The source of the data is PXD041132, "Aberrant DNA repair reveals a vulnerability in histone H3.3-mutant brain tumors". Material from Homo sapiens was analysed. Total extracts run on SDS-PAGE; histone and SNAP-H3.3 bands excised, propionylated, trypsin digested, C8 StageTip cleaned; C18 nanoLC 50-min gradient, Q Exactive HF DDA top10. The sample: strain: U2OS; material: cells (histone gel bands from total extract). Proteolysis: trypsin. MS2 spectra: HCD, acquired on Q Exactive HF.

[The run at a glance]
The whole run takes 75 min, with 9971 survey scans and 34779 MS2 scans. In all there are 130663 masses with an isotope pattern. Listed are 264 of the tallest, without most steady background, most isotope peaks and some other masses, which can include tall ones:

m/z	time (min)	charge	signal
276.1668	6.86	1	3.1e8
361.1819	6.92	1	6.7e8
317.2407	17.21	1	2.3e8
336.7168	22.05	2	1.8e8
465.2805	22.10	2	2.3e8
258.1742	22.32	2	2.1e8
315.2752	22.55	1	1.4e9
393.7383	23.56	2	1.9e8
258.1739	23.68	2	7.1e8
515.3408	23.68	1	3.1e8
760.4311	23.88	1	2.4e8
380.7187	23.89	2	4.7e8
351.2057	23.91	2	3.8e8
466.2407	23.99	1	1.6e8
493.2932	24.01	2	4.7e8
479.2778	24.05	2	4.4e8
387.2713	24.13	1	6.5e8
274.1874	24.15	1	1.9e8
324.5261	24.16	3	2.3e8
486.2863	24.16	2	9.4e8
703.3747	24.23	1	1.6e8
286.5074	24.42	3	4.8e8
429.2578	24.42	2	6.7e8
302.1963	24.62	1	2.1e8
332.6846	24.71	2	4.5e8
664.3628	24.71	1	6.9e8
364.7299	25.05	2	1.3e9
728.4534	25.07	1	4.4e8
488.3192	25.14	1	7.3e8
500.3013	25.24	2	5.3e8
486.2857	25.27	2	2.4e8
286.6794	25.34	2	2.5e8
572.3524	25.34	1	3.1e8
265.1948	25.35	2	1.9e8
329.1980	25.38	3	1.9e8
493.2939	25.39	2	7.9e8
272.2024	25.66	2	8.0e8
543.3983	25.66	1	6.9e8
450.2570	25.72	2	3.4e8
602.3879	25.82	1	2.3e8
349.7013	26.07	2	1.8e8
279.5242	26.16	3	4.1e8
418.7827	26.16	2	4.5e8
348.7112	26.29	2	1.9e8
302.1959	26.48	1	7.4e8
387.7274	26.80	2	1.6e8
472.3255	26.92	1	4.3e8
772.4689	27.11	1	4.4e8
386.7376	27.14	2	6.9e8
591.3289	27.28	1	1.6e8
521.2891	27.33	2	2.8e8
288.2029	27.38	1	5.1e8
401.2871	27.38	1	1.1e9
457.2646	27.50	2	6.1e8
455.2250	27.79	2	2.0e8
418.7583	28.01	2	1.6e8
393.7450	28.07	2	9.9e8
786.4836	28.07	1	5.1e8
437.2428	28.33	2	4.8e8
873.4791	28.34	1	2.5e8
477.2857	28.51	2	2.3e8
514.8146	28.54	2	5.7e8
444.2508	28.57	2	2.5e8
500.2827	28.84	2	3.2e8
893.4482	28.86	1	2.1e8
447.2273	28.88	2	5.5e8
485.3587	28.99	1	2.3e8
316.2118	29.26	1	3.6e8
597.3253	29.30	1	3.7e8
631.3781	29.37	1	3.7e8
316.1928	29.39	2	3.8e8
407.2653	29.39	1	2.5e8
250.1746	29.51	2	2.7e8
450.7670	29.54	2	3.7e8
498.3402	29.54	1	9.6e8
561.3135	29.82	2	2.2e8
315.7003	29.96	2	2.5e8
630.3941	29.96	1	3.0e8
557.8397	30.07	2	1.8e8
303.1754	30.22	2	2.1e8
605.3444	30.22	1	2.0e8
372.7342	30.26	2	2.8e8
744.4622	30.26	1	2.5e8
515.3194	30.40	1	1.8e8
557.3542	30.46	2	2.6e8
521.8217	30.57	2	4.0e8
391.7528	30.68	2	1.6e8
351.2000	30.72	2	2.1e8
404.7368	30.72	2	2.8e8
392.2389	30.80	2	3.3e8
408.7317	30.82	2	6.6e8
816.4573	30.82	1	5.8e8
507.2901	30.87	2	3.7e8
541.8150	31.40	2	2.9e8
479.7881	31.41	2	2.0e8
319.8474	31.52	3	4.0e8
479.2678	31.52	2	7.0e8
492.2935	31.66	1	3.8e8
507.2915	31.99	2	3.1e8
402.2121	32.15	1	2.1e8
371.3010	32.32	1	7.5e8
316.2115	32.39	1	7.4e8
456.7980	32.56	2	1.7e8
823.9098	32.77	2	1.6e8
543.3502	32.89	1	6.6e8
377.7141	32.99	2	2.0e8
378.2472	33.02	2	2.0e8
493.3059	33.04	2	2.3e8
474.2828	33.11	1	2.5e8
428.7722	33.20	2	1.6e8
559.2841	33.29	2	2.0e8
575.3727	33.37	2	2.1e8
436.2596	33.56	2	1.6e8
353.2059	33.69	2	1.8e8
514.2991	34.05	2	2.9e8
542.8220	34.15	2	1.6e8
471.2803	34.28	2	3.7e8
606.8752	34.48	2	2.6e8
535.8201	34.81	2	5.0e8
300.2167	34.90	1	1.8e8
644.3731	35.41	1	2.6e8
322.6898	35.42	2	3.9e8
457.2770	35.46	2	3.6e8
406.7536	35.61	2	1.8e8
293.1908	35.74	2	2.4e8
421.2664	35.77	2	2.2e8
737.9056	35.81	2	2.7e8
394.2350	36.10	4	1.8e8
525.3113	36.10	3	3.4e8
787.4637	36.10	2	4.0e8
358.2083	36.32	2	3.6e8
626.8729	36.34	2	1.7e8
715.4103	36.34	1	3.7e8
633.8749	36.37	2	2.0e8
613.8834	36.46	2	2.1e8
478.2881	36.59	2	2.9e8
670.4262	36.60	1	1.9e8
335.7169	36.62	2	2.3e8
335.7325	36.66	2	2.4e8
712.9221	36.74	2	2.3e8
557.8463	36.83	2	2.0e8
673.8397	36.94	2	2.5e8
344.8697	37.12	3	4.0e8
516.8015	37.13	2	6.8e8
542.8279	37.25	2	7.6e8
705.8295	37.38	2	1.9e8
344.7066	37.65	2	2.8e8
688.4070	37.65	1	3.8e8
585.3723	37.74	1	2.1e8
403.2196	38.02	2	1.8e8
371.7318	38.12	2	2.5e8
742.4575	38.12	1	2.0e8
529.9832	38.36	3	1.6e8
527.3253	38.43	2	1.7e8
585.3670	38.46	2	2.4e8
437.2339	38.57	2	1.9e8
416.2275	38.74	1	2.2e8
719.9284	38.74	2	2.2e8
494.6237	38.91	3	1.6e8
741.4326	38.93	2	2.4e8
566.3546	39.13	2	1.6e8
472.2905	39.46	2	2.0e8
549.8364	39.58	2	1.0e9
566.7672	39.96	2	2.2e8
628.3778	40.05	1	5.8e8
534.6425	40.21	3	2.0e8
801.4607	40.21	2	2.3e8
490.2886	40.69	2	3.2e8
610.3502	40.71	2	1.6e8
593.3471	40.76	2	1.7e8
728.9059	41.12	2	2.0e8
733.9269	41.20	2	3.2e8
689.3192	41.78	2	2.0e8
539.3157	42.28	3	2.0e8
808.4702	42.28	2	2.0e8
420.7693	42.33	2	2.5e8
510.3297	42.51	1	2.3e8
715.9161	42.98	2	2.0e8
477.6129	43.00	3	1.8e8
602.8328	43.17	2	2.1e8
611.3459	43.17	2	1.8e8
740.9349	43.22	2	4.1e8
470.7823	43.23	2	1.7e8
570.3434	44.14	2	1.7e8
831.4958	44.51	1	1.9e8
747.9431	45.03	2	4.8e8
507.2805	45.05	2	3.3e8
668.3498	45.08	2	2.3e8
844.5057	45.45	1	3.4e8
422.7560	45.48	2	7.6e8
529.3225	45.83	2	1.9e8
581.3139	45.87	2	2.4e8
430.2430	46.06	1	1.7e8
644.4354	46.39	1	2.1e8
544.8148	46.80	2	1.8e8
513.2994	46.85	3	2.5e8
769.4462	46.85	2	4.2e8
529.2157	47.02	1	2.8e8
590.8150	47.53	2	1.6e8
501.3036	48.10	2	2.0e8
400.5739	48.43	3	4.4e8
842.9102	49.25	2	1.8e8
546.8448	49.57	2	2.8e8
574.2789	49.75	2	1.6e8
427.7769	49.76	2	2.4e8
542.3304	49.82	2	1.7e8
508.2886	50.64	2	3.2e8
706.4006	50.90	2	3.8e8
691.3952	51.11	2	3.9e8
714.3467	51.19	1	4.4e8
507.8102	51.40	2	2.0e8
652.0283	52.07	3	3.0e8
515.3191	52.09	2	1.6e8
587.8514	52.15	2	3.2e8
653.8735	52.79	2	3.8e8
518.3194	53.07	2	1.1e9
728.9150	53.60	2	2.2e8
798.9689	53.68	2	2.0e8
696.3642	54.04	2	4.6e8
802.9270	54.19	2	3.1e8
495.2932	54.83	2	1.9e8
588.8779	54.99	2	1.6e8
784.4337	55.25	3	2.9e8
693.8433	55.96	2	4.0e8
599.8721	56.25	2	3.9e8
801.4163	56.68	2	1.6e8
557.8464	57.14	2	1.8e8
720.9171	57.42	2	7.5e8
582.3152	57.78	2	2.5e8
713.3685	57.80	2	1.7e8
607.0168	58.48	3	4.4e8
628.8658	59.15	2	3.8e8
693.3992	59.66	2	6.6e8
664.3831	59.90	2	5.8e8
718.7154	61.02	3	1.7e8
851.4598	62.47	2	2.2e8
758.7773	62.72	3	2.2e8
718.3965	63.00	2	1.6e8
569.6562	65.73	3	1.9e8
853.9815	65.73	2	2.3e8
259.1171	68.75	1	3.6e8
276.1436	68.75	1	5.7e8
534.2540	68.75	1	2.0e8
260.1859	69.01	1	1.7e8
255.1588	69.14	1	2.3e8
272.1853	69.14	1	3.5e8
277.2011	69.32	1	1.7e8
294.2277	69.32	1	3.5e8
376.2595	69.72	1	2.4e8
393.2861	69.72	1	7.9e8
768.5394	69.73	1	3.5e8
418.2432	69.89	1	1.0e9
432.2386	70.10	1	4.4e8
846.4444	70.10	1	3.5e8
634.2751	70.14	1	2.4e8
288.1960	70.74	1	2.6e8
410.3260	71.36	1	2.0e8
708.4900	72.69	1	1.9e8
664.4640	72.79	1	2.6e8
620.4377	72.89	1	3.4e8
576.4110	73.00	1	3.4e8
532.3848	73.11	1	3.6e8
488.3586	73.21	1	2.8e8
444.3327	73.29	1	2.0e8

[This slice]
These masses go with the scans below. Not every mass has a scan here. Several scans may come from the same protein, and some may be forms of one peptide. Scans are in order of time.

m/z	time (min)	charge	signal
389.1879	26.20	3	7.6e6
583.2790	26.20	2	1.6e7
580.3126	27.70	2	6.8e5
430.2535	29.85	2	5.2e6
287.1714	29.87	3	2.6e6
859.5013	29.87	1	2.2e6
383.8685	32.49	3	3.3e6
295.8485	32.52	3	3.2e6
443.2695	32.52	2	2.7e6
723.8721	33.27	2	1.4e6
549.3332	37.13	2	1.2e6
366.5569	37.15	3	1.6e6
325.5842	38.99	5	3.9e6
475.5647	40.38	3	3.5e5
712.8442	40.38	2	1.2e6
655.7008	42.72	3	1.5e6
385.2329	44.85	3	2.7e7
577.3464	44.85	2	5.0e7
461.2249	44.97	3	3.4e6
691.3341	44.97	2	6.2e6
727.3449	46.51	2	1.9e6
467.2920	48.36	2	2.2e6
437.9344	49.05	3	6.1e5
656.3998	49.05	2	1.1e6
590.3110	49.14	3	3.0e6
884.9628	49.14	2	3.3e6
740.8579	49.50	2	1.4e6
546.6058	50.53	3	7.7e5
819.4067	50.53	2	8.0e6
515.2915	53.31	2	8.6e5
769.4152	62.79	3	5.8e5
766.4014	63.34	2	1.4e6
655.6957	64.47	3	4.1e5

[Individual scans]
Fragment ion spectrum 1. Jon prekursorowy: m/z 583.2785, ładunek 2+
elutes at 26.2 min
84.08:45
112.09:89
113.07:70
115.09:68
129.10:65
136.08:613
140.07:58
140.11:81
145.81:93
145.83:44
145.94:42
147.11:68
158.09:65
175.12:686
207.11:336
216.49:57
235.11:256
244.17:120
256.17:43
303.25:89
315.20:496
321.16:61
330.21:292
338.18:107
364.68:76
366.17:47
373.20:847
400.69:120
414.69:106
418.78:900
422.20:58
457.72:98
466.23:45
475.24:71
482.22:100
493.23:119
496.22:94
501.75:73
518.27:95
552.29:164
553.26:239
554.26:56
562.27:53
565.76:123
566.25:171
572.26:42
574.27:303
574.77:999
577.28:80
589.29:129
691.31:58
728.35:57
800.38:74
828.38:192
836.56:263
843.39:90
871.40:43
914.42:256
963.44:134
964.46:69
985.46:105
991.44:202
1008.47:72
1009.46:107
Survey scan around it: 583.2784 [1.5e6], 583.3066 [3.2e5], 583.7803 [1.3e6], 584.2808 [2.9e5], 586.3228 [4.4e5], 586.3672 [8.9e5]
Peak assignments:
- 175.12: y1
- 338.18: y2
- 475.24: y3
- 589.29: y4
- 373.20: y5^2
- 466.23: y7^2
- 501.75: y8^2
- 235.11: b2
- 577.28: b5
- 691.31: b6
- 828.38: b7
- 414.69: b7^2
- 991.44: b8
- 496.22: b8^2
- 158.09: y1-NH3
- 321.16: y2-NH3
- 572.26: y4-NH3
- 728.35: y5-NH3
- 364.68: y5-NH3^2
- 843.39: y6-NH3
- 422.20: y6-NH3^2
- 914.42: y7-NH3
- 457.72: y7-NH3^2
- 985.46: y8-NH3
- 493.23: y8-NH3^2
- 207.11: a2
- 800.38: a7
- 963.44: a8
- 574.27: precursor-H2O^2
- 574.77: precursor-NH3^2
- 112.09: immonium R-NH3
- 136.08: immonium Y
Best hit: YAADRNHYR
Conf.: 99%
Competing matches: none close
Protein: Y-box-binding protein 1 (YBX1, P67809)

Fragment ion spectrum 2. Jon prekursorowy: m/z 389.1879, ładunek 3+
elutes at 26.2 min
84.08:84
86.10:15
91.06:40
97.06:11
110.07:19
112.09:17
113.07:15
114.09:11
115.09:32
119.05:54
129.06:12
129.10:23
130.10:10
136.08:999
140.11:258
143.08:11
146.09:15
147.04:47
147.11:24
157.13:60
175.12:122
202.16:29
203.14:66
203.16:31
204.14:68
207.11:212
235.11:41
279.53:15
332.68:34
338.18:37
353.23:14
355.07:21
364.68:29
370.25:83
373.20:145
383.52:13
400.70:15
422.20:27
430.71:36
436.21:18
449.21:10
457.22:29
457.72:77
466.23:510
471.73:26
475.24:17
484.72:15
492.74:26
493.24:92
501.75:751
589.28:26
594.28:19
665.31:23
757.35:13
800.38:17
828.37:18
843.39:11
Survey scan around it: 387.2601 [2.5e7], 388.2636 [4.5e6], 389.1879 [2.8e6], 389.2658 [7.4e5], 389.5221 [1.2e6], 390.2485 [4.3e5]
The same neutral mass as scan 1, in a different charge state and at about the same time. Shared peaks include scan 1's b7, y1, y2, y3, y4, y5^2, y7^2 and y8^2.
Peak assignments:
- 175.12: y1
- 338.18: y2
- 475.24: y3
- 589.28: y4
- 373.20: y5^2
- 430.71: y6^2
- 466.23: y7^2
- 501.75: y8^2
- 235.11: b2
- 828.37: b7
- 364.68: y5-NH3^2
- 843.39: y6-NH3
- 422.20: y6-NH3^2
- 457.22: y7-H2O^2
- 457.72: y7-NH3^2
- 492.74: y8-H2O^2
- 493.24: y8-NH3^2
- 207.11: a2
- 800.38: a7
- 383.52: precursor-NH3^3
- 115.09: internal-AA-CO
- 143.08: internal-AA
- 110.07: immonium H
- 112.09: immonium R-NH3
- 136.08: immonium Y
Best hit: YAADRNHYR
Conf.: 99%
Competing matches: none close
Protein: Y-box-binding protein 1 (YBX1, P67809)

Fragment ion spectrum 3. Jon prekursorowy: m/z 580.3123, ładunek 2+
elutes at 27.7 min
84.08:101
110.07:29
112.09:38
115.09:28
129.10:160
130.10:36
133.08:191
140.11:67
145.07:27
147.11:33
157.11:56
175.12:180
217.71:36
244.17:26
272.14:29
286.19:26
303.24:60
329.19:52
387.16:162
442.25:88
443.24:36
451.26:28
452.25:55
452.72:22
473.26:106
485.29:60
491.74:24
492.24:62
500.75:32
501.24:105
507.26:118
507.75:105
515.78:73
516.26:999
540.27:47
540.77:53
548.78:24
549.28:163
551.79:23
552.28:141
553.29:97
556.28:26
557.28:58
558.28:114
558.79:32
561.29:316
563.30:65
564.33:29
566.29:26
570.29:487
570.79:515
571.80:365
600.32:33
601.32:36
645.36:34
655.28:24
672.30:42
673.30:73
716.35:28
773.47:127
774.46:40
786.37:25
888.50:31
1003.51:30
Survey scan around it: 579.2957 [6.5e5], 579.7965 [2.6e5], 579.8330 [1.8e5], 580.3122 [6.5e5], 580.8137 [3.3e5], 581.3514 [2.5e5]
Peak assignments:
- 147.11: y1
- 773.47: y8
- 888.50: y9
- 1003.51: y10
- 272.14: b2
- 387.16: b3
- 557.28: b5
- 786.37: b8
- 507.26: b10^2
- 129.10: y1-H2O
- 286.19: y2-NH3
- 571.80: precursor-NH3^2
- 84.08: immonium K-NH3
- 112.09: immonium R-NH3
Best hit: RDDGLSAAARK
Conf.: 98%
Competing matches: none close
Protein: Small EDRK-rich factor 2 (SERF2, P84101)
Another precursor seems to contribute: RGLDDDRGPR (2+), giving y1 175.12, y3 329.19, y4 485.29, y5 600.32, b6 672.30

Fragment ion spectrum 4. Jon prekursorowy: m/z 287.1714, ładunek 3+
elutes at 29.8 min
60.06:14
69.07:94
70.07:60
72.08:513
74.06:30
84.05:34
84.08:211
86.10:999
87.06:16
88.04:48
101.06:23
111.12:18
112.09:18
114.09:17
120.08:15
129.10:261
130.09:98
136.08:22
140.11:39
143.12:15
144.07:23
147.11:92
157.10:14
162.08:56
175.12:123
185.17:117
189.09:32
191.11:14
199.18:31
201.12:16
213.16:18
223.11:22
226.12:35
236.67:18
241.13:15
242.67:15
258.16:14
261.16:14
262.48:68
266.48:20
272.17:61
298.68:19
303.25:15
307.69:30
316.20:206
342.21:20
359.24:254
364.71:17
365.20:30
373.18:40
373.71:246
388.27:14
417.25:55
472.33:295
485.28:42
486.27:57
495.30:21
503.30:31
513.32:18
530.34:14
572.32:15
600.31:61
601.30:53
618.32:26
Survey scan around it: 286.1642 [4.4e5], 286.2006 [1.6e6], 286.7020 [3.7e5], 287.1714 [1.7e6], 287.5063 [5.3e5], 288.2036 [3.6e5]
Peak assignments:
- 147.11: y1
- 74.06: y1^2
- 261.16: y2
- 530.34: y4
- 316.20: y5^2
- 373.71: y6^2
- 486.27: b4
- 129.10: y1-H2O
- 130.09: y1-NH3
- 513.32: y4-NH3
- 307.69: y5-NH3^2
- 364.71: y6-H2O^2
- 365.20: y6-NH3^2
- 201.12: a2
- 373.18: internal-DTR
- 485.28: internal-TRLN
- 84.08: immonium K-NH3
- 86.10: immonium L/I
- 87.06: immonium N
- 88.04: immonium D
- 112.09: immonium R-NH3
Best hit: IDTRLNK
Conf.: 98%
Competing matches: none close
Protein: Large ribosomal subunit protein eL31 (RPL31, P62899)

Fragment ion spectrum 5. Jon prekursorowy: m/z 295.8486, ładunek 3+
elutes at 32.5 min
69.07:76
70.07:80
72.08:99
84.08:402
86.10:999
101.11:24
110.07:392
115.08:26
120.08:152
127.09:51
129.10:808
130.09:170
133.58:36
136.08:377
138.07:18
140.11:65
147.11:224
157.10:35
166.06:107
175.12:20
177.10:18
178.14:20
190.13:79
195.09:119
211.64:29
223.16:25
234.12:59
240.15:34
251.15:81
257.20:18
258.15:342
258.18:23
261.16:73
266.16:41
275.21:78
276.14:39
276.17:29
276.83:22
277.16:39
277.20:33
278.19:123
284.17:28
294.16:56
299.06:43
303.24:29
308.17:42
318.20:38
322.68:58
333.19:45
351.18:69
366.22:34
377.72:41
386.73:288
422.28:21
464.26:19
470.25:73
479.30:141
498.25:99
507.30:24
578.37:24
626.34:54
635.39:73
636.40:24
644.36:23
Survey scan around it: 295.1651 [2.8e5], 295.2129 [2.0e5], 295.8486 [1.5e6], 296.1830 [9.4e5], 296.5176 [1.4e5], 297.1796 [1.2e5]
Peak assignments:
- 147.11: y1
- 275.21: y2
- 422.28: y3
- 211.64: y3^2
- 479.30: y4
- 240.15: y4^2
- 578.37: y5
- 635.39: y6
- 318.20: y6^2
- 386.73: y7^2
- 258.15: y7^3
- 251.15: b2
- 308.17: b3
- 464.26: b5
- 129.10: y1-H2O
- 130.09: y1-NH3
- 257.20: y2-H2O
- 258.18: y2-NH3
- 223.16: a2
- 157.10: internal-GV
- 195.09: internal-HG
- 276.17: internal-FK
- 294.16: internal-HGV
- 333.19: internal-GFK
- 351.18: internal-HGVG
- 72.08: immonium V
- 84.08: immonium K-NH3
- 86.10: immonium L/I
- 101.11: immonium K
- 110.07: immonium H
- 120.08: immonium F
Best hit: IHGVGFKK
Conf.: 99%
Competing matches: none close
Protein: Large ribosomal subunit protein eL31 (RPL31, P62899)

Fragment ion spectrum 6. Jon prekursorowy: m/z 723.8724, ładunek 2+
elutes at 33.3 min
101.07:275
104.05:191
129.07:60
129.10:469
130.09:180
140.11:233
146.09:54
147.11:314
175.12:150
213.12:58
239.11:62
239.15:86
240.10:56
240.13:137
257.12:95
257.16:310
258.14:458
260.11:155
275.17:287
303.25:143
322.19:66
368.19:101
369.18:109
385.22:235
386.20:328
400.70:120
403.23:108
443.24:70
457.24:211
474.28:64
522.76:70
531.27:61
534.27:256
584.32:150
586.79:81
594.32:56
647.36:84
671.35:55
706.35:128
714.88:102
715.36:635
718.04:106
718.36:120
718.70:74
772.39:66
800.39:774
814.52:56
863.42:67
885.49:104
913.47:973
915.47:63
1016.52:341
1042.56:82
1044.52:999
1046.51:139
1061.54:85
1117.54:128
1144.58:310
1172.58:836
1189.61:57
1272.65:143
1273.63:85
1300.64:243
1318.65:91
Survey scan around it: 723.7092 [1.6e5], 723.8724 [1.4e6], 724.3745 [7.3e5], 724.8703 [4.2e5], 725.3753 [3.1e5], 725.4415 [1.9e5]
Peak assignments: none
Best hit: no reliable match

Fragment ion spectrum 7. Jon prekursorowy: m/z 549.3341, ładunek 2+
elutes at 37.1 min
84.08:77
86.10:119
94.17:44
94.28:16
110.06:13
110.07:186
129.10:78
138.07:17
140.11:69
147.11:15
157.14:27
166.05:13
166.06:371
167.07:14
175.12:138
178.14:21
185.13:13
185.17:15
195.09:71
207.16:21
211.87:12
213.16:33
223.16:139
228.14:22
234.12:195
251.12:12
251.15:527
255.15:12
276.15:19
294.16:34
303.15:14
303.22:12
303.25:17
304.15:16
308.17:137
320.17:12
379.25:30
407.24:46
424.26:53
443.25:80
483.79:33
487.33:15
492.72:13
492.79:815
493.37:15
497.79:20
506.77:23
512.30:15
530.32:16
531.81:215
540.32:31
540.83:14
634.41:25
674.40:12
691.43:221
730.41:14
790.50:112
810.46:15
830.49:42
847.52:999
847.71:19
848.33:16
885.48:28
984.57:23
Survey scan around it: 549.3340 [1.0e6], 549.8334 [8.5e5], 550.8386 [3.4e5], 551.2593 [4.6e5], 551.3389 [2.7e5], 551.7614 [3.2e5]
Compared with scan 5, this peptide measures about 212.13 Da heavier. The peaks in common include scan 5's b2 and b3. Moved by the same mass: that scan's y2 to 487.33 (y3 here), y3 to 634.41 (y4 here), y4 to 691.43 (y5 here), y5 to 790.50 (y6 here), y6 to 847.52 (y7 here).
Peak assignments:
- 175.12: y1
- 303.22: y2
- 487.33: y3
- 634.41: y4
- 691.43: y5
- 790.50: y6
- 847.52: y7
- 424.26: y7^2
- 984.57: y8
- 492.79: y8^2
- 251.15: b2
- 308.17: b3
- 407.24: b4
- 674.40: y5-NH3
- 830.49: y7-NH3
- 223.16: a2
- 540.32: precursor-H2O^2
- 195.09: internal-HG
- 294.16: internal-HGV
- 86.10: immonium L/I
- 110.07: immonium H
Best hit: IHGVGFK(prop)KR
Conf.: 80%
Competing matches: IHGVGFKK(prop)R (5%)
The fragments leave the site open.
Protein: Large ribosomal subunit protein eL31 (RPL31, P62899)

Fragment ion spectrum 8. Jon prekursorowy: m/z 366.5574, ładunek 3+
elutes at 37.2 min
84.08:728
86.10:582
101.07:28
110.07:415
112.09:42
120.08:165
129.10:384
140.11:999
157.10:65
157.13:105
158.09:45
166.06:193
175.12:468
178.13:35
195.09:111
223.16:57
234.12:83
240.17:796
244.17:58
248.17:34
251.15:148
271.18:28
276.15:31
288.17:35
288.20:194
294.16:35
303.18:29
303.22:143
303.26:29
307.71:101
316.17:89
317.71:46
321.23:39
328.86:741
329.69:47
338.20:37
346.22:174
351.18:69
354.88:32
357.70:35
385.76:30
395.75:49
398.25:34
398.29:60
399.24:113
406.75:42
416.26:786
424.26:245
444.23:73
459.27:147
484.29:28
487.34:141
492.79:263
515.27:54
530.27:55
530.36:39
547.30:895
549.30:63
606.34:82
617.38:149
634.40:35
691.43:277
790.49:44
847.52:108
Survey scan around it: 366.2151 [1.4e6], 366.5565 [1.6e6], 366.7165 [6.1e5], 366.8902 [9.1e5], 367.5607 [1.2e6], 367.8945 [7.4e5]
Relative to scan 5, this peptide measures about 212.13 Da heavier. Recurring here: that scan's b2. Shifted by that mass, divided by the ion's charge: scan 5's y2 to 487.34 (y3 here), y3 to 634.40 (y4 here), y3^2 to 317.71 (y4^2 here), y4 to 691.43 (y5 here), y4^2 to 346.22 (y5^2 here).
Peak assignments:
- 175.12: y1
- 303.22: y2
- 487.34: y3
- 244.17: y3^2
- 634.40: y4
- 317.71: y4^2
- 691.43: y5
- 346.22: y5^2
- 790.49: y6
- 395.75: y6^2
- 847.52: y7
- 424.26: y7^2
- 492.79: y8^2
- 328.86: y8^3
- 251.15: b2
- 158.09: y1-NH3
- 617.38: y4-NH3
- 223.16: a2
- 294.16: internal-HGV
- 351.18: internal-HGVG
- 84.08: immonium K-NH3
- 86.10: immonium L/I
- 110.07: immonium H
- 112.09: immonium R-NH3
- 120.08: immonium F
Best hit: IHGVGFK(prop)KR
Conf.: 90%
Competing matches: none close
Protein: Large ribosomal subunit protein eL31 (RPL31, P62899)

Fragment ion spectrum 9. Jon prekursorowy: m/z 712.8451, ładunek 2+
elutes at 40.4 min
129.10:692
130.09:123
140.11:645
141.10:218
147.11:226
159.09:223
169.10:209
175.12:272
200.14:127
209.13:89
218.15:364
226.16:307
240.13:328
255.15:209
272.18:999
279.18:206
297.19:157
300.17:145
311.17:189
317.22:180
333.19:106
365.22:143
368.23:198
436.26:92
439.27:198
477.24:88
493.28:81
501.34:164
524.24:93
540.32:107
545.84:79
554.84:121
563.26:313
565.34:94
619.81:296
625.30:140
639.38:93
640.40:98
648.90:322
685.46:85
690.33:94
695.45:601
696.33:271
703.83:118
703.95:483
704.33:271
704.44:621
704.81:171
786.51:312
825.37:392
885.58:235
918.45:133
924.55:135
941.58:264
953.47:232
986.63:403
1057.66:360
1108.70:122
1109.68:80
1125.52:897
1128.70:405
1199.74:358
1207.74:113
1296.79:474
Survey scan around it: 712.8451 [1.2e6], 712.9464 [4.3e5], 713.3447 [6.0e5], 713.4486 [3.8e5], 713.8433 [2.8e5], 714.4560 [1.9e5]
Peak assignments:
- 175.12: y1
- 524.24: y4
- 625.30: y5
- 696.33: y6
- 825.37: y7
- 953.47: y8
- 477.24: y8^2
- 1125.52: y10
- 563.26: y10^2
- 619.81: y11^2
- 300.17: b2
- 272.18: a2
- 703.83: precursor-H2O^2
- 704.33: precursor-NH3^2
- 159.09: immonium W
Best hit: WIGDKEATYGER
Conf.: 99%
Competing matches: none close
Protein: Ribonucleoside-diphosphate reductase subunit M2 (RRM2, P31350)

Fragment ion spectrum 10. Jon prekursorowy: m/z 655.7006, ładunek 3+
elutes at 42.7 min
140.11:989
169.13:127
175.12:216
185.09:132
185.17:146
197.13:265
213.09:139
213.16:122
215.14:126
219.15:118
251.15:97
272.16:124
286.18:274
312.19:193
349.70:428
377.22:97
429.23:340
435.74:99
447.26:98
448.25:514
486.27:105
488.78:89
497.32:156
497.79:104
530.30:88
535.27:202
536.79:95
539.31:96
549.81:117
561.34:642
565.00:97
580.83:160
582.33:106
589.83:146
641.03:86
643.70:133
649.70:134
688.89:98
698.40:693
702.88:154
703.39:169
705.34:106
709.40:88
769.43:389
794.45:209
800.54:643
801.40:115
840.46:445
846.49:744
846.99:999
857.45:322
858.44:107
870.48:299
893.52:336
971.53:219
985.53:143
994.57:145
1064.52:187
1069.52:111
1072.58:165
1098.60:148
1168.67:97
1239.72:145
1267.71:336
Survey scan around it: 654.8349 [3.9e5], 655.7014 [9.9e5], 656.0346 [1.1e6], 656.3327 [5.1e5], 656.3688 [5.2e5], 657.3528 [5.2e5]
Peak assignments:
- 175.12: y1
- 377.22: y3
- 448.25: y4
- 561.34: y5
- 698.40: y6
- 349.70: y6^2
- 769.43: y7
- 870.48: y8
- 435.74: y8^2
- 971.53: y9
- 486.27: y9^2
- 1072.58: y10
- 536.79: y10^2
- 840.46: y16^2
- 286.18: b2
- 794.45: b7
- 893.52: b8
- 447.26: b8^2
- 994.57: b9
- 497.79: b9^2
- 1267.71: b12
- 702.88: b13^2
- 488.78: b9-H2O^2
- 539.31: b10-H2O^2
- 589.83: b11-H2O^2
- 649.70: precursor-H2O^3
- 185.09: internal-PS
- 251.15: internal-HL
- 272.16: internal-AVT
- 703.39: b13^2 iso1
Best hit: TK(prop)PRPSAVTTTAHLATTR
Conf.: 90%
Competing matches: none close
Protein: Three-prime repair exonuclease 1 (TREX1, Q9NSU2)

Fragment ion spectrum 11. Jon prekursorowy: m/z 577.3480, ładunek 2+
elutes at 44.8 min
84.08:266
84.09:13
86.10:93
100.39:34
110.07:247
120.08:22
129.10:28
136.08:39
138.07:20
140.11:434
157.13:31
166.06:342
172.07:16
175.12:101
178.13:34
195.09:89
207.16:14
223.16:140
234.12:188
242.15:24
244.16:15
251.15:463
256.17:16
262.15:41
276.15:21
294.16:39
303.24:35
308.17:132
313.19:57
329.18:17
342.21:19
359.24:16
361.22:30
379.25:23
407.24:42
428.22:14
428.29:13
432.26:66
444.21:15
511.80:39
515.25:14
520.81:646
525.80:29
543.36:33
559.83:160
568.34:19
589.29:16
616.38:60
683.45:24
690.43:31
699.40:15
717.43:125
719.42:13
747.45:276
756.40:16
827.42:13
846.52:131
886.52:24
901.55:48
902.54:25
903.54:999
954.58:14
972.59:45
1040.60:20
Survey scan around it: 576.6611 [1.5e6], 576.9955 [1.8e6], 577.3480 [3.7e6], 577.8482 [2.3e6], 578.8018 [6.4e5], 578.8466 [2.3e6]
Relative to scan 8, the neutral mass is about 56.03 Da heavier. The peaks in common include scan 8's b2 and y1. Shifted by that mass: that scan's y2 to 359.24, y3 to 543.36, y4 to 690.43, y5 to 747.45, y6 to 846.52.
Peak assignments:
- 175.12: y1
- 359.24: y2
- 543.36: y3
- 690.43: y4
- 747.45: y5
- 846.52: y6
- 903.54: y7
- 1040.60: y8
- 520.81: y8^2
- 251.15: b2
- 308.17: b3
- 407.24: b4
- 342.21: y2-NH3
- 886.52: y7-NH3
- 223.16: a2
- 379.25: a4
- 568.34: precursor-H2O^2
- 195.09: internal-HG
- 294.16: internal-HGV
- 86.10: immonium L/I
- 110.07: immonium H
- 120.08: immonium F
Best hit: IHGVGFK(prop)K(prop)R
Conf.: 90%
Competing matches: none close
Protein: Large ribosomal subunit protein eL31 (RPL31, P62899)

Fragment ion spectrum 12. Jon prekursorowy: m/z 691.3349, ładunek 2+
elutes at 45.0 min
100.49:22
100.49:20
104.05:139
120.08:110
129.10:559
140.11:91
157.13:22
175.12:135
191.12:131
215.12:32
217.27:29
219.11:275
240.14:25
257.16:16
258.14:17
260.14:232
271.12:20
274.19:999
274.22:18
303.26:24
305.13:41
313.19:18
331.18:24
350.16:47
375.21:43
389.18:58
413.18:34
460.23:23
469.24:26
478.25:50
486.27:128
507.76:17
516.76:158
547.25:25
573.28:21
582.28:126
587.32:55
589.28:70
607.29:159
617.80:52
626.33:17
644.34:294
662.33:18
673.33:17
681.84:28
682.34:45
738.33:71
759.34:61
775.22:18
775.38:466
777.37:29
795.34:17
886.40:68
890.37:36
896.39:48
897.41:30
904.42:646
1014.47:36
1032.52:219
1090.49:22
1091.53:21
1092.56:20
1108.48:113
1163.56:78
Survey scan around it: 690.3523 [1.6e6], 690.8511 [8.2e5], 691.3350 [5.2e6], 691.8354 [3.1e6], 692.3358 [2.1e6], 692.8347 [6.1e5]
Peak assignments:
- 175.12: y1
- 274.19: y2
- 486.27: y4
- 587.32: y5
- 644.34: y6
- 775.38: y7
- 904.42: y8
- 1032.52: y9
- 516.76: y9^2
- 1163.56: y10
- 582.28: y10^2
- 617.80: y11^2
- 219.11: b2
- 350.16: b3
- 478.25: b4
- 607.29: b5
- 738.33: b6
- 1108.48: b10
- 257.16: y2-NH3
- 469.24: y4-NH3
- 626.33: y6-H2O
- 886.40: y8-H2O
- 507.76: y9-H2O^2
- 573.28: y10-H2O^2
- 589.28: b5-H2O
- 191.12: a2
- 240.14: internal-KE-H2O
- 258.14: internal-KE
- 260.14: internal-MK
- 331.18: internal-AMK
- 389.18: internal-MKE
- 460.23: internal-AMKE
- 104.05: immonium M
- 120.08: immonium F
Best hit: FAMKEMGTPDVR
Conf.: 99%
Competing matches: none close
Protein: Large ribosomal subunit protein eL31 (RPL31, P62899)

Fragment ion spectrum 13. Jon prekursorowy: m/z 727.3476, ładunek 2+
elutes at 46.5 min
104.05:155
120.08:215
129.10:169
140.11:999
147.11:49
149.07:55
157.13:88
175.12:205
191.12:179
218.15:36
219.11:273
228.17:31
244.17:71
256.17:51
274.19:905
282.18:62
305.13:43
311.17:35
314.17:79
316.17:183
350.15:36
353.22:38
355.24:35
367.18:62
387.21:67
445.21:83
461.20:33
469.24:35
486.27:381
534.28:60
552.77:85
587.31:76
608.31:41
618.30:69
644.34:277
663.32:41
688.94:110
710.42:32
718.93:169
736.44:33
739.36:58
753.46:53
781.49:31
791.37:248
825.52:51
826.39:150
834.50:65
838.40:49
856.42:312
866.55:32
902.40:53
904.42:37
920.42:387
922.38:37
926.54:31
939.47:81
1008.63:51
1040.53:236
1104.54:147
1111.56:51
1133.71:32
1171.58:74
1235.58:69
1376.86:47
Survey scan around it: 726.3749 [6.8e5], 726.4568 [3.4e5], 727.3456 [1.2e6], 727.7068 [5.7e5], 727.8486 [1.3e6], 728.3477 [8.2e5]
Relative to scan 12, the neutral mass is about 72.03 Da heavier. Recurring here: scan 12's b2, b3, y1, y2, y4, y5 and y6. Shifted by that mass, divided by the ion's charge: scan 12's y9 to 1104.54, y9^2 to 552.77, y10 to 1235.58, y10^2 to 618.30.
Peak assignments:
- 175.12: y1
- 274.19: y2
- 486.27: y4
- 587.31: y5
- 644.34: y6
- 791.37: y7
- 920.42: y8
- 1104.54: y9
- 552.77: y9^2
- 1235.58: y10
- 618.30: y10^2
- 219.11: b2
- 350.15: b3
- 534.28: b4
- 663.32: b5
- 469.24: y4-NH3
- 856.42: y8-CH4SO
- 902.40: y8-H2O
- 1171.58: y10-CH4SO
- 191.12: a2
- 314.17: internal-K(prop)E
- 316.17: internal-MK(prop)
- 387.21: internal-AMK(prop)
- 445.21: internal-MK(prop)E
- 104.05: immonium M
- 120.08: immonium F
Best hit: FAMK(prop)EM(ox)GTPDVR
Conf.: 90%
Competing matches: none close
Protein: Large ribosomal subunit protein eL31 (RPL31, P62899)

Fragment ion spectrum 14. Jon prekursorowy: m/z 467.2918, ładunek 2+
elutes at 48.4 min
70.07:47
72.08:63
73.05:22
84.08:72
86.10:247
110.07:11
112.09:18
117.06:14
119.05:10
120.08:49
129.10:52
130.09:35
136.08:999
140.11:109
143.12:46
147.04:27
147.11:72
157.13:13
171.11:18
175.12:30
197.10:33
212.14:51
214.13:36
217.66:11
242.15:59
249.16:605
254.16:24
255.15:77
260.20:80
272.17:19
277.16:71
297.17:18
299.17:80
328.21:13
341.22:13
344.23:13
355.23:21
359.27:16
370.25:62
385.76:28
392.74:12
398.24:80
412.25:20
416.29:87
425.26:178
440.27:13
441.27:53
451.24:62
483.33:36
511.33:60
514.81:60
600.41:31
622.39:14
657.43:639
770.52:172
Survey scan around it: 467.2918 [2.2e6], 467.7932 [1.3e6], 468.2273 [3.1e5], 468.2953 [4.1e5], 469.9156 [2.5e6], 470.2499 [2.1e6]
Peak assignments:
- 147.11: y1
- 260.20: y2
- 359.27: y3
- 416.29: y4
- 600.41: y5
- 657.43: y6
- 770.52: y7
- 385.76: y7^2
- 277.16: b2
- 129.10: y1-H2O
- 130.09: y1-NH3
- 249.16: a2
- 143.12: internal-LG-CO
- 171.11: internal-LG
- 242.15: internal-GK(prop)
- 299.17: internal-GK(prop)G
- 341.22: internal-K(prop)GV
- 355.23: internal-LGK(prop)
- 398.24: internal-GK(prop)GV
- 412.25: internal-LGK(prop)G
- 72.08: immonium V
- 84.08: immonium K-NH3
- 86.10: immonium L/I
- 136.08: immonium Y
Best hit: YLGK(prop)GVLK
Conf.: 90%
Competing matches: none close
Protein: Gamma-enolase (ENO2, P09104) (or a close relative)

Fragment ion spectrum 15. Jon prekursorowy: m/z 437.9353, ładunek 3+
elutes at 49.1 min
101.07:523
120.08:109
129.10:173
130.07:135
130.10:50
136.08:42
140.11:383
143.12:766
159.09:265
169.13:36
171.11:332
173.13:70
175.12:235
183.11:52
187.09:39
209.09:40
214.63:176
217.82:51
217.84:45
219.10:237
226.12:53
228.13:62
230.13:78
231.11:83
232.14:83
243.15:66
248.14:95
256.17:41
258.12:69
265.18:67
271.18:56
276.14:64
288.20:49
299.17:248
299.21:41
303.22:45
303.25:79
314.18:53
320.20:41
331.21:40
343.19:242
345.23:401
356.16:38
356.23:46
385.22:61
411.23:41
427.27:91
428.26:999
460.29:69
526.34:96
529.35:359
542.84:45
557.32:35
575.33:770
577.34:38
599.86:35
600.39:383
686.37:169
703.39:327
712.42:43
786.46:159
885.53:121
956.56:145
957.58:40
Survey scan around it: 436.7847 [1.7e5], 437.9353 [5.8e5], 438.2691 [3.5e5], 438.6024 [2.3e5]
Peak assignments:
- 175.12: y1
- 288.20: y2
- 345.23: y3
- 529.35: y4
- 265.18: y4^2
- 600.39: y5
- 786.46: y6
- 885.53: y7
- 956.56: y8
- 542.84: y9^2
- 599.86: y10^2
- 228.13: b2
- 356.23: b3
- 427.27: b4
- 526.34: b5
- 712.42: b6
- 271.18: y2-NH3
- 385.22: y6-NH3^2
- 299.21: internal-KAV
- 314.18: internal-NKA
- 159.09: immonium W
Best hit: LNKAVWAK(prop)GIR
Conf.: 90%
Competing matches: none close
Protein: Large ribosomal subunit protein eL31 (RPL31, P62899)

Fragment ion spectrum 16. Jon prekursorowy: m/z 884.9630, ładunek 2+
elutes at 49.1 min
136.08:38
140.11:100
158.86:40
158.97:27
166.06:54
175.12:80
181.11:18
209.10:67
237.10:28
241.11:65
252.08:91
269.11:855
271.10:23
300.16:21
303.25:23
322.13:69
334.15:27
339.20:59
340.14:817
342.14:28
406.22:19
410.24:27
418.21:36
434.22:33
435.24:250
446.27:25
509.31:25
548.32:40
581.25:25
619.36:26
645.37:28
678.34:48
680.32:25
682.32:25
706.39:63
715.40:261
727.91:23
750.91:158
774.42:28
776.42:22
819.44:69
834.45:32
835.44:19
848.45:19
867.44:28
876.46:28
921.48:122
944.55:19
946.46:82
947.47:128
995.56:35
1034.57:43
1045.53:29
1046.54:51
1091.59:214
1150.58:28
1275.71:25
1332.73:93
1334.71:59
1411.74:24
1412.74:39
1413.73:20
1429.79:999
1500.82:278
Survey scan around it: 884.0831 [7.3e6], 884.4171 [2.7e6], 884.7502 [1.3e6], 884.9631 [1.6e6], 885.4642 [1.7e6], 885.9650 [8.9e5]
Peak assignments:
- 175.12: y1
- 435.24: y3
- 548.32: y4
- 619.36: y5
- 706.39: y6
- 834.45: y7
- 921.48: y8
- 1034.57: y9
- 1091.59: y10
- 1275.71: y11
- 1332.73: y12
- 1429.79: y13
- 715.40: y13^2
- 1500.82: y14
- 750.91: y14^2
- 819.44: y15^2
- 269.11: b2
- 340.14: b3
- 678.34: b6
- 848.45: b8
- 1150.58: b11
- 418.21: y3-NH3
- 322.13: b3-H2O
- 1045.53: b10-H2O
- 1413.73: b14-H2O
- 241.11: a2
- 181.11: internal-HA-CO
- 209.10: internal-HA
- 339.20: internal-PGK(prop)
- 410.24: internal-APGK(prop)
- 509.31: internal-PGK(prop)GL
- 136.08: immonium Y
Best hit: MHAPGK(prop)GLSQSALPYR
Conf.: 90%
Competing matches: none close
Protein: Small ribosomal subunit protein uS15 (RPS13, P62277)

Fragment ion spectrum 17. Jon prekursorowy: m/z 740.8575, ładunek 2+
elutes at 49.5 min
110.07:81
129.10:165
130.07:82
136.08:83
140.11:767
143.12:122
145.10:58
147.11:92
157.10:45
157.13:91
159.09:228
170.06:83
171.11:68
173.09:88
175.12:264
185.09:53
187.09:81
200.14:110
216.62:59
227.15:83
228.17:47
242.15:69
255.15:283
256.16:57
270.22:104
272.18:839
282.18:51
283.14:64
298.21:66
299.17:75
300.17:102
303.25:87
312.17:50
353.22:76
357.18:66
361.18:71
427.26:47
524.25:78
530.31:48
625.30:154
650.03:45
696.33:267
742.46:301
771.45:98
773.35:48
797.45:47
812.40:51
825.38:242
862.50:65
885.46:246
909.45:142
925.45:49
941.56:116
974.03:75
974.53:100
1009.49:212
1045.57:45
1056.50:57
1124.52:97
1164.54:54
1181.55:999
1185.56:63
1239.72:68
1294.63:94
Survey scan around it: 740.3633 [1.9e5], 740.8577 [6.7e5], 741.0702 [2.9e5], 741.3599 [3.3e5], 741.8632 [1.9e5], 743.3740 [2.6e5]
Compared with scan 9, the neutral mass is about 56.02 Da heavier. Shared peaks include that scan's b2, y1, y4, y5, y6 and y7. Moved by the same mass: that scan's y8 to 1009.49, y10 to 1181.55.
Peak assignments:
- 175.12: y1
- 361.18: y3
- 524.25: y4
- 625.30: y5
- 696.33: y6
- 825.38: y7
- 1009.49: y8
- 1124.52: y9
- 1181.55: y10
- 1294.63: y11
- 300.17: b2
- 272.18: a2
- 143.12: internal-IG-CO
- 145.10: internal-AT-CO
- 171.11: internal-IG
- 173.09: internal-AT
- 357.18: internal-GDK(prop)
- 136.08: immonium Y
- 159.09: immonium W
Best hit: WIGDK(prop)EATYGER
Conf.: 90%
Competing matches: none close
Protein: Ribonucleoside-diphosphate reductase subunit M2 (RRM2, P31350)

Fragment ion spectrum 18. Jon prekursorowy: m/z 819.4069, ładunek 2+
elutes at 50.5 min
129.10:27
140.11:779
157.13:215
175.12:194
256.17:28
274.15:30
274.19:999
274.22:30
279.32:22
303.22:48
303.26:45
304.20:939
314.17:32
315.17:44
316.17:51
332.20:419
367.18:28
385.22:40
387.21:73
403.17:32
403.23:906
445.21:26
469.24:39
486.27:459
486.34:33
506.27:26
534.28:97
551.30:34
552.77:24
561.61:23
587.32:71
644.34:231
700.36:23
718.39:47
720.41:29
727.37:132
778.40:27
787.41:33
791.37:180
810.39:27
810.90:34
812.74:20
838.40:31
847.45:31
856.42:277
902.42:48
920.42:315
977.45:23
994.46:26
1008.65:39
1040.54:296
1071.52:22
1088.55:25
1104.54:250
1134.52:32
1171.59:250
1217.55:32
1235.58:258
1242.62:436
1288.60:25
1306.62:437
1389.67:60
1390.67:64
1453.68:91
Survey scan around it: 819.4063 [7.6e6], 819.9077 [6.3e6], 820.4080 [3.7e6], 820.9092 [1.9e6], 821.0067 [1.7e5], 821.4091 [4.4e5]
Relative to scan 13, the neutral mass is about 184.12 Da heavier. The peaks in common include scan 13's y4, y5, y6, y7, y8, y9, y9^2 and y10. Moved by the same mass: scan 13's b2 to 403.23 (b3 here), b3 to 534.28 (b4 here), b4 to 718.39 (b5 here), b5 to 847.45 (b6 here).
Peak assignments:
- 175.12: y1
- 274.19: y2
- 486.27: y4
- 587.32: y5
- 644.34: y6
- 791.37: y7
- 920.42: y8
- 1104.54: y9
- 552.77: y9^2
- 1235.58: y10
- 1306.62: y11
- 1453.68: y12
- 332.20: b2
- 403.23: b3
- 534.28: b4
- 718.39: b5
- 847.45: b6
- 469.24: y4-NH3
- 727.37: y7-CH4SO
- 856.42: y8-CH4SO
- 1040.54: y9-CH4SO
- 1171.59: y10-CH4SO
- 1242.62: y11-CH4SO
- 1288.60: y11-H2O
- 315.17: b2-NH3
- 385.22: b3-H2O
- 977.45: b7-NH3
- 1088.55: b9-CH4SO
- 157.13: a1
- 304.20: a2
- 787.41: precursor-CH4SO^2
- 810.39: precursor-H2O^2
- 314.17: internal-K(prop)E
- 316.17: internal-MK(prop)
- 387.21: internal-AMK(prop)
- 810.90: precursor-H2O^2 iso1
Best hit: K(prop)FAMK(prop)EM(ox)GTPDVR
Conf.: 90%
Competing matches: none close
Protein: Large ribosomal subunit protein eL31 (RPL31, P62899)

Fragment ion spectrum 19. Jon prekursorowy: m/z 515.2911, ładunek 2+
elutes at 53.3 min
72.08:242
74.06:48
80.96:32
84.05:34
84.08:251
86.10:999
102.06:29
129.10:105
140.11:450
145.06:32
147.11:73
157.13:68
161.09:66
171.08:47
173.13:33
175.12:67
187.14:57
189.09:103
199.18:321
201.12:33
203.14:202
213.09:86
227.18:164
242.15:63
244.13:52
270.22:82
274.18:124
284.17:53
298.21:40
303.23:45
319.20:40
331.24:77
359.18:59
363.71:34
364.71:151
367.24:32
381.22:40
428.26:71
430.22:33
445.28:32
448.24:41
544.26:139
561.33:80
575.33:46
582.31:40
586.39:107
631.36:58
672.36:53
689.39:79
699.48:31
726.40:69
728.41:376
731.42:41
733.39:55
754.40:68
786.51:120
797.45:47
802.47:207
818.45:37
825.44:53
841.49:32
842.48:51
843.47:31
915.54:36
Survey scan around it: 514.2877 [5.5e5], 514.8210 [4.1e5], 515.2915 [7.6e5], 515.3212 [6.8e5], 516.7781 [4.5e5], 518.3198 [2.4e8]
Peak assignments:
- 147.11: y1
- 445.28: y4
- 631.36: y5
- 728.41: y6
- 364.71: y6^2
- 841.49: y7
- 189.09: b2
- 129.10: y1-H2O
- 171.08: b2-H2O
- 381.22: b4-H2O
- 74.06: a1
- 161.09: a2
- 274.18: a3
- 582.31: internal-PWQGL
- 84.05: immonium Q-NH3
- 84.08: immonium K-NH3
- 86.10: immonium L/I
Best hit: TSLPWQGLK
Conf.: 99%
Competing matches: none close
Protein: Casein kinase I isoform alpha (CSNK1A1, P48729)

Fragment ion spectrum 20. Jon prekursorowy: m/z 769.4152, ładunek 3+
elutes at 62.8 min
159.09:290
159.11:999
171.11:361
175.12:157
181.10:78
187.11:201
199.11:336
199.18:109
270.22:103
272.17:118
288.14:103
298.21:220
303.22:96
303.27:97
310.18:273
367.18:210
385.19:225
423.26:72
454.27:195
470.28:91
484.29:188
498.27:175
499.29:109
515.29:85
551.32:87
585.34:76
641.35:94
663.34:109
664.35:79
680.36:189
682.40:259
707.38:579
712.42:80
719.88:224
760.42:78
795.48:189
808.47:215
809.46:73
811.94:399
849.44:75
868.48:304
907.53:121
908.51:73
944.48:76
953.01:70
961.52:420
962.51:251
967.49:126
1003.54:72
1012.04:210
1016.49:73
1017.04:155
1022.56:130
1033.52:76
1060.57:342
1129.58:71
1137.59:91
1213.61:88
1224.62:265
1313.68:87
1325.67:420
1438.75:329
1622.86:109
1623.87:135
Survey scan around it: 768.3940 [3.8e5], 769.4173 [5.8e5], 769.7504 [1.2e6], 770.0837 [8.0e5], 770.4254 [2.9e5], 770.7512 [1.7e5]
Peak assignments:
- 310.18: y2
- 423.26: y3
- 551.32: y4
- 680.36: y5
- 808.47: y6
- 907.53: y7
- 454.27: y7^2
- 1022.56: y8
- 1137.59: y9
- 1224.62: y10
- 1325.67: y11
- 663.34: y11^2
- 1438.75: y12
- 719.88: y12^2
- 1622.86: y13
- 811.94: y13^2
- 961.52: y15^2
- 1012.04: y16^2
- 1060.57: y17^2
- 707.38: y17^3
- 187.11: b2
- 585.34: b10^2
- 953.01: y15-NH3^2
- 1003.54: y16-NH3^2
- 159.11: a2
- 171.11: internal-PT-CO
- 181.10: internal-PT-H2O
- 199.11: internal-PT
- 270.22: internal-LK(prop)-CO
- 288.14: internal-TW
- 298.21: internal-LK(prop)
- 367.18: internal-PTW-H2O
- 385.19: internal-PTW
- 484.29: internal-WLK(prop)
- 498.27: internal-PTWL
- 682.40: internal-PTWLK(prop)
- 795.48: internal-PTWLK(prop)L
- 159.09: immonium W
- 1623.87: y13 iso1
Best hit: SVPTWLK(prop)LTSDDVKEQIYK
Conf.: 90%
Competing matches: none close
Protein: Small ribosomal subunit protein uS15 (RPS13, P62277)

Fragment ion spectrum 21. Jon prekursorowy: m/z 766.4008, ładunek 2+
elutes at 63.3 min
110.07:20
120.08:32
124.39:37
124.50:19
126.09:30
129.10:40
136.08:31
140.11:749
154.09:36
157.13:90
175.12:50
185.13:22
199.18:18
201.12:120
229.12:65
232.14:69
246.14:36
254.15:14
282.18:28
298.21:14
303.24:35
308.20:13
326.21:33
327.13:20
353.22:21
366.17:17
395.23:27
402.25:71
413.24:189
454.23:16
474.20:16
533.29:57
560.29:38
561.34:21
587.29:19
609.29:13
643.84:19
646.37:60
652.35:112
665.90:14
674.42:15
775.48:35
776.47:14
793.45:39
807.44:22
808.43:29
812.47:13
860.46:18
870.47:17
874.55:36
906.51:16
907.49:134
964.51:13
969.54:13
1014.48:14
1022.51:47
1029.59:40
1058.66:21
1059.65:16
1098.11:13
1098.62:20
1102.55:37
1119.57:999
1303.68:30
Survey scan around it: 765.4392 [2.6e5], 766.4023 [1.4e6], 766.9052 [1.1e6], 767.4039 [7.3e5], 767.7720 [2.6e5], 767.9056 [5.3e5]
Peak assignments:
- 175.12: y1
- 232.14: y2
- 402.25: y4
- 533.29: y5
- 646.37: y6
- 793.45: y7
- 907.49: y8
- 1022.51: y9
- 1119.57: y10
- 560.29: y10^2
- 1303.68: y11
- 652.35: y11^2
- 229.12: b2
- 413.24: b3
- 1102.55: y10-NH3
- 643.84: y11-NH3^2
- 395.23: b3-H2O
- 201.12: a2
- 282.18: internal-K(prop)P
- 298.21: internal-IK(prop)
- 327.13: internal-PDN
- 474.20: internal-PDNF
- 587.29: internal-PDNFL
- 120.08: immonium F
Best hit: DIK(prop)PDNFLMGIGR
Conf.: 90%
Competing matches: none close
Protein: Casein kinase I isoform alpha (CSNK1A1, P48729)

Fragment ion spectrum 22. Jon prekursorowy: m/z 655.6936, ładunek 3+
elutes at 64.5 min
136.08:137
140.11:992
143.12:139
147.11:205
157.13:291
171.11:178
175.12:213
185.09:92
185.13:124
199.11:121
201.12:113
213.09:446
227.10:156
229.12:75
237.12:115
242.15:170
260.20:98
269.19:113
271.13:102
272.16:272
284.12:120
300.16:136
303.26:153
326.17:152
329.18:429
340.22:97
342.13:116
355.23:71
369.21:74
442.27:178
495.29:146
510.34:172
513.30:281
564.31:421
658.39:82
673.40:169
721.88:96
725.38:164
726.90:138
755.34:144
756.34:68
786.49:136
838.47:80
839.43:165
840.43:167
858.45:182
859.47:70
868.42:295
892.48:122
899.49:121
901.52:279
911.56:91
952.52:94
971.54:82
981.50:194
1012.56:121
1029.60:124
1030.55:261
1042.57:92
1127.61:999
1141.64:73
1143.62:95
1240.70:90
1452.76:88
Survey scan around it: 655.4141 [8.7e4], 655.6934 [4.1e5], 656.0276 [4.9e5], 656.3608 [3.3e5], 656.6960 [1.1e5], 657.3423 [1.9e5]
Peak assignments:
- 147.11: y1
- 260.20: y2
- 510.34: y4
- 673.40: y5
- 786.49: y6
- 901.52: y7
- 1030.55: y8
- 1127.61: y9
- 564.31: y9^2
- 1240.70: y10
- 1452.76: y12
- 726.90: y12^2
- 272.16: b2
- 329.18: b3
- 442.27: b4
- 513.30: b5
- 725.38: b7
- 838.47: b8
- 1012.56: y8-H2O
- 495.29: b5-H2O
- 143.12: internal-GL-CO
- 157.13: internal-LA-CO
- 171.11: internal-GL
- 185.09: internal-PD-CO
- 185.13: internal-LA
- 199.11: internal-PE-CO
- 201.12: internal-DL-CO
- 213.09: internal-PD
- 227.10: internal-PE
- 229.12: internal-DL
- 242.15: internal-K(prop)G
- 284.12: internal-APD
- 326.17: internal-PDL
- 342.13: internal-PED
- 355.23: internal-K(prop)GL
- 136.08: immonium Y
Best hit: SK(prop)GLAPDLPEDLYHLIK
Conf.: 85%
Competing matches: none close
Protein: Small ribosomal subunit protein uS15 (RPS13, P62277)

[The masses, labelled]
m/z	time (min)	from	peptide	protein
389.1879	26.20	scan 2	YAADRNHYR	YBX1
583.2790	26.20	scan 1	YAADRNHYR	YBX1
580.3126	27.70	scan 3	RDDGLSAAARK	SERF2
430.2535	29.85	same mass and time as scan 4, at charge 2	IDTRLNK	RPL31
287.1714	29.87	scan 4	IDTRLNK	RPL31
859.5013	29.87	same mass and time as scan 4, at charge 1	IDTRLNK	RPL31
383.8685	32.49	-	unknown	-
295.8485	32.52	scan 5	IHGVGFKK	RPL31
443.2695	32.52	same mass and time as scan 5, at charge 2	IHGVGFKK	RPL31
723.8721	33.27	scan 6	unknown	-
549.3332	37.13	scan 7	IHGVGFK(prop)KR (site uncertain)	RPL31
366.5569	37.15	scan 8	IHGVGFK(prop)KR	RPL31
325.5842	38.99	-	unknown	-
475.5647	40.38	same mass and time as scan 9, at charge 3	WIGDKEATYGER	RRM2
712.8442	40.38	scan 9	WIGDKEATYGER	RRM2
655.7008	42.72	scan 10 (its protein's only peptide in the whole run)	TK(prop)PRPSAVTTTAHLATTR	TREX1 (rests on one peptide)
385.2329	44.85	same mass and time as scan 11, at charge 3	IHGVGFK(prop)K(prop)R	RPL31
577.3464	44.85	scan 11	IHGVGFK(prop)K(prop)R	RPL31
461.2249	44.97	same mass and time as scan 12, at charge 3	FAMKEMGTPDVR	RPL31
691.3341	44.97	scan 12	FAMKEMGTPDVR	RPL31
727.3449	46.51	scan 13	FAMK(prop)EM(ox)GTPDVR	RPL31
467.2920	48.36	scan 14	YLGK(prop)GVLK	ENO2 (or a close relative)
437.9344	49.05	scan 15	LNKAVWAK(prop)GIR	RPL31
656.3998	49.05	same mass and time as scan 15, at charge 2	LNKAVWAK(prop)GIR	RPL31
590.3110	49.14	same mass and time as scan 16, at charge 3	MHAPGK(prop)GLSQSALPYR	RPS13
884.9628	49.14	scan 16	MHAPGK(prop)GLSQSALPYR	RPS13
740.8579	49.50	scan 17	WIGDK(prop)EATYGER	RRM2
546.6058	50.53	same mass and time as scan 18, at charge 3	K(prop)FAMK(prop)EM(ox)GTPDVR	RPL31
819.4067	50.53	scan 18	K(prop)FAMK(prop)EM(ox)GTPDVR	RPL31
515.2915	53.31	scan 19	TSLPWQGLK	CSNK1A1
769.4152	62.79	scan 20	SVPTWLK(prop)LTSDDVKEQIYK	RPS13
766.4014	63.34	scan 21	DIK(prop)PDNFLMGIGR	CSNK1A1
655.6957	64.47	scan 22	SK(prop)GLAPDLPEDLYHLIK	RPS13

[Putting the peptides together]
- Scans 4, 5, 7, 8, 11, 12, 13, 15 and 18: 6 peptides of Large ribosomal subunit protein eL31 (RPL31, P62899). These scans cover residues 33-41 and 51-78 of its 125 residues.
- Scans 16, 20 and 22: 3 peptides of Small ribosomal subunit protein uS15 (RPS13, P62277). These scans cover residues 4-19, 21-39 and 77-93 of its 151 residues.
- Scans 19 and 21: 2 peptides of Casein kinase I isoform alpha (CSNK1A1, P48729). These scans cover residues 136-148 and 217-225 of its 337 residues.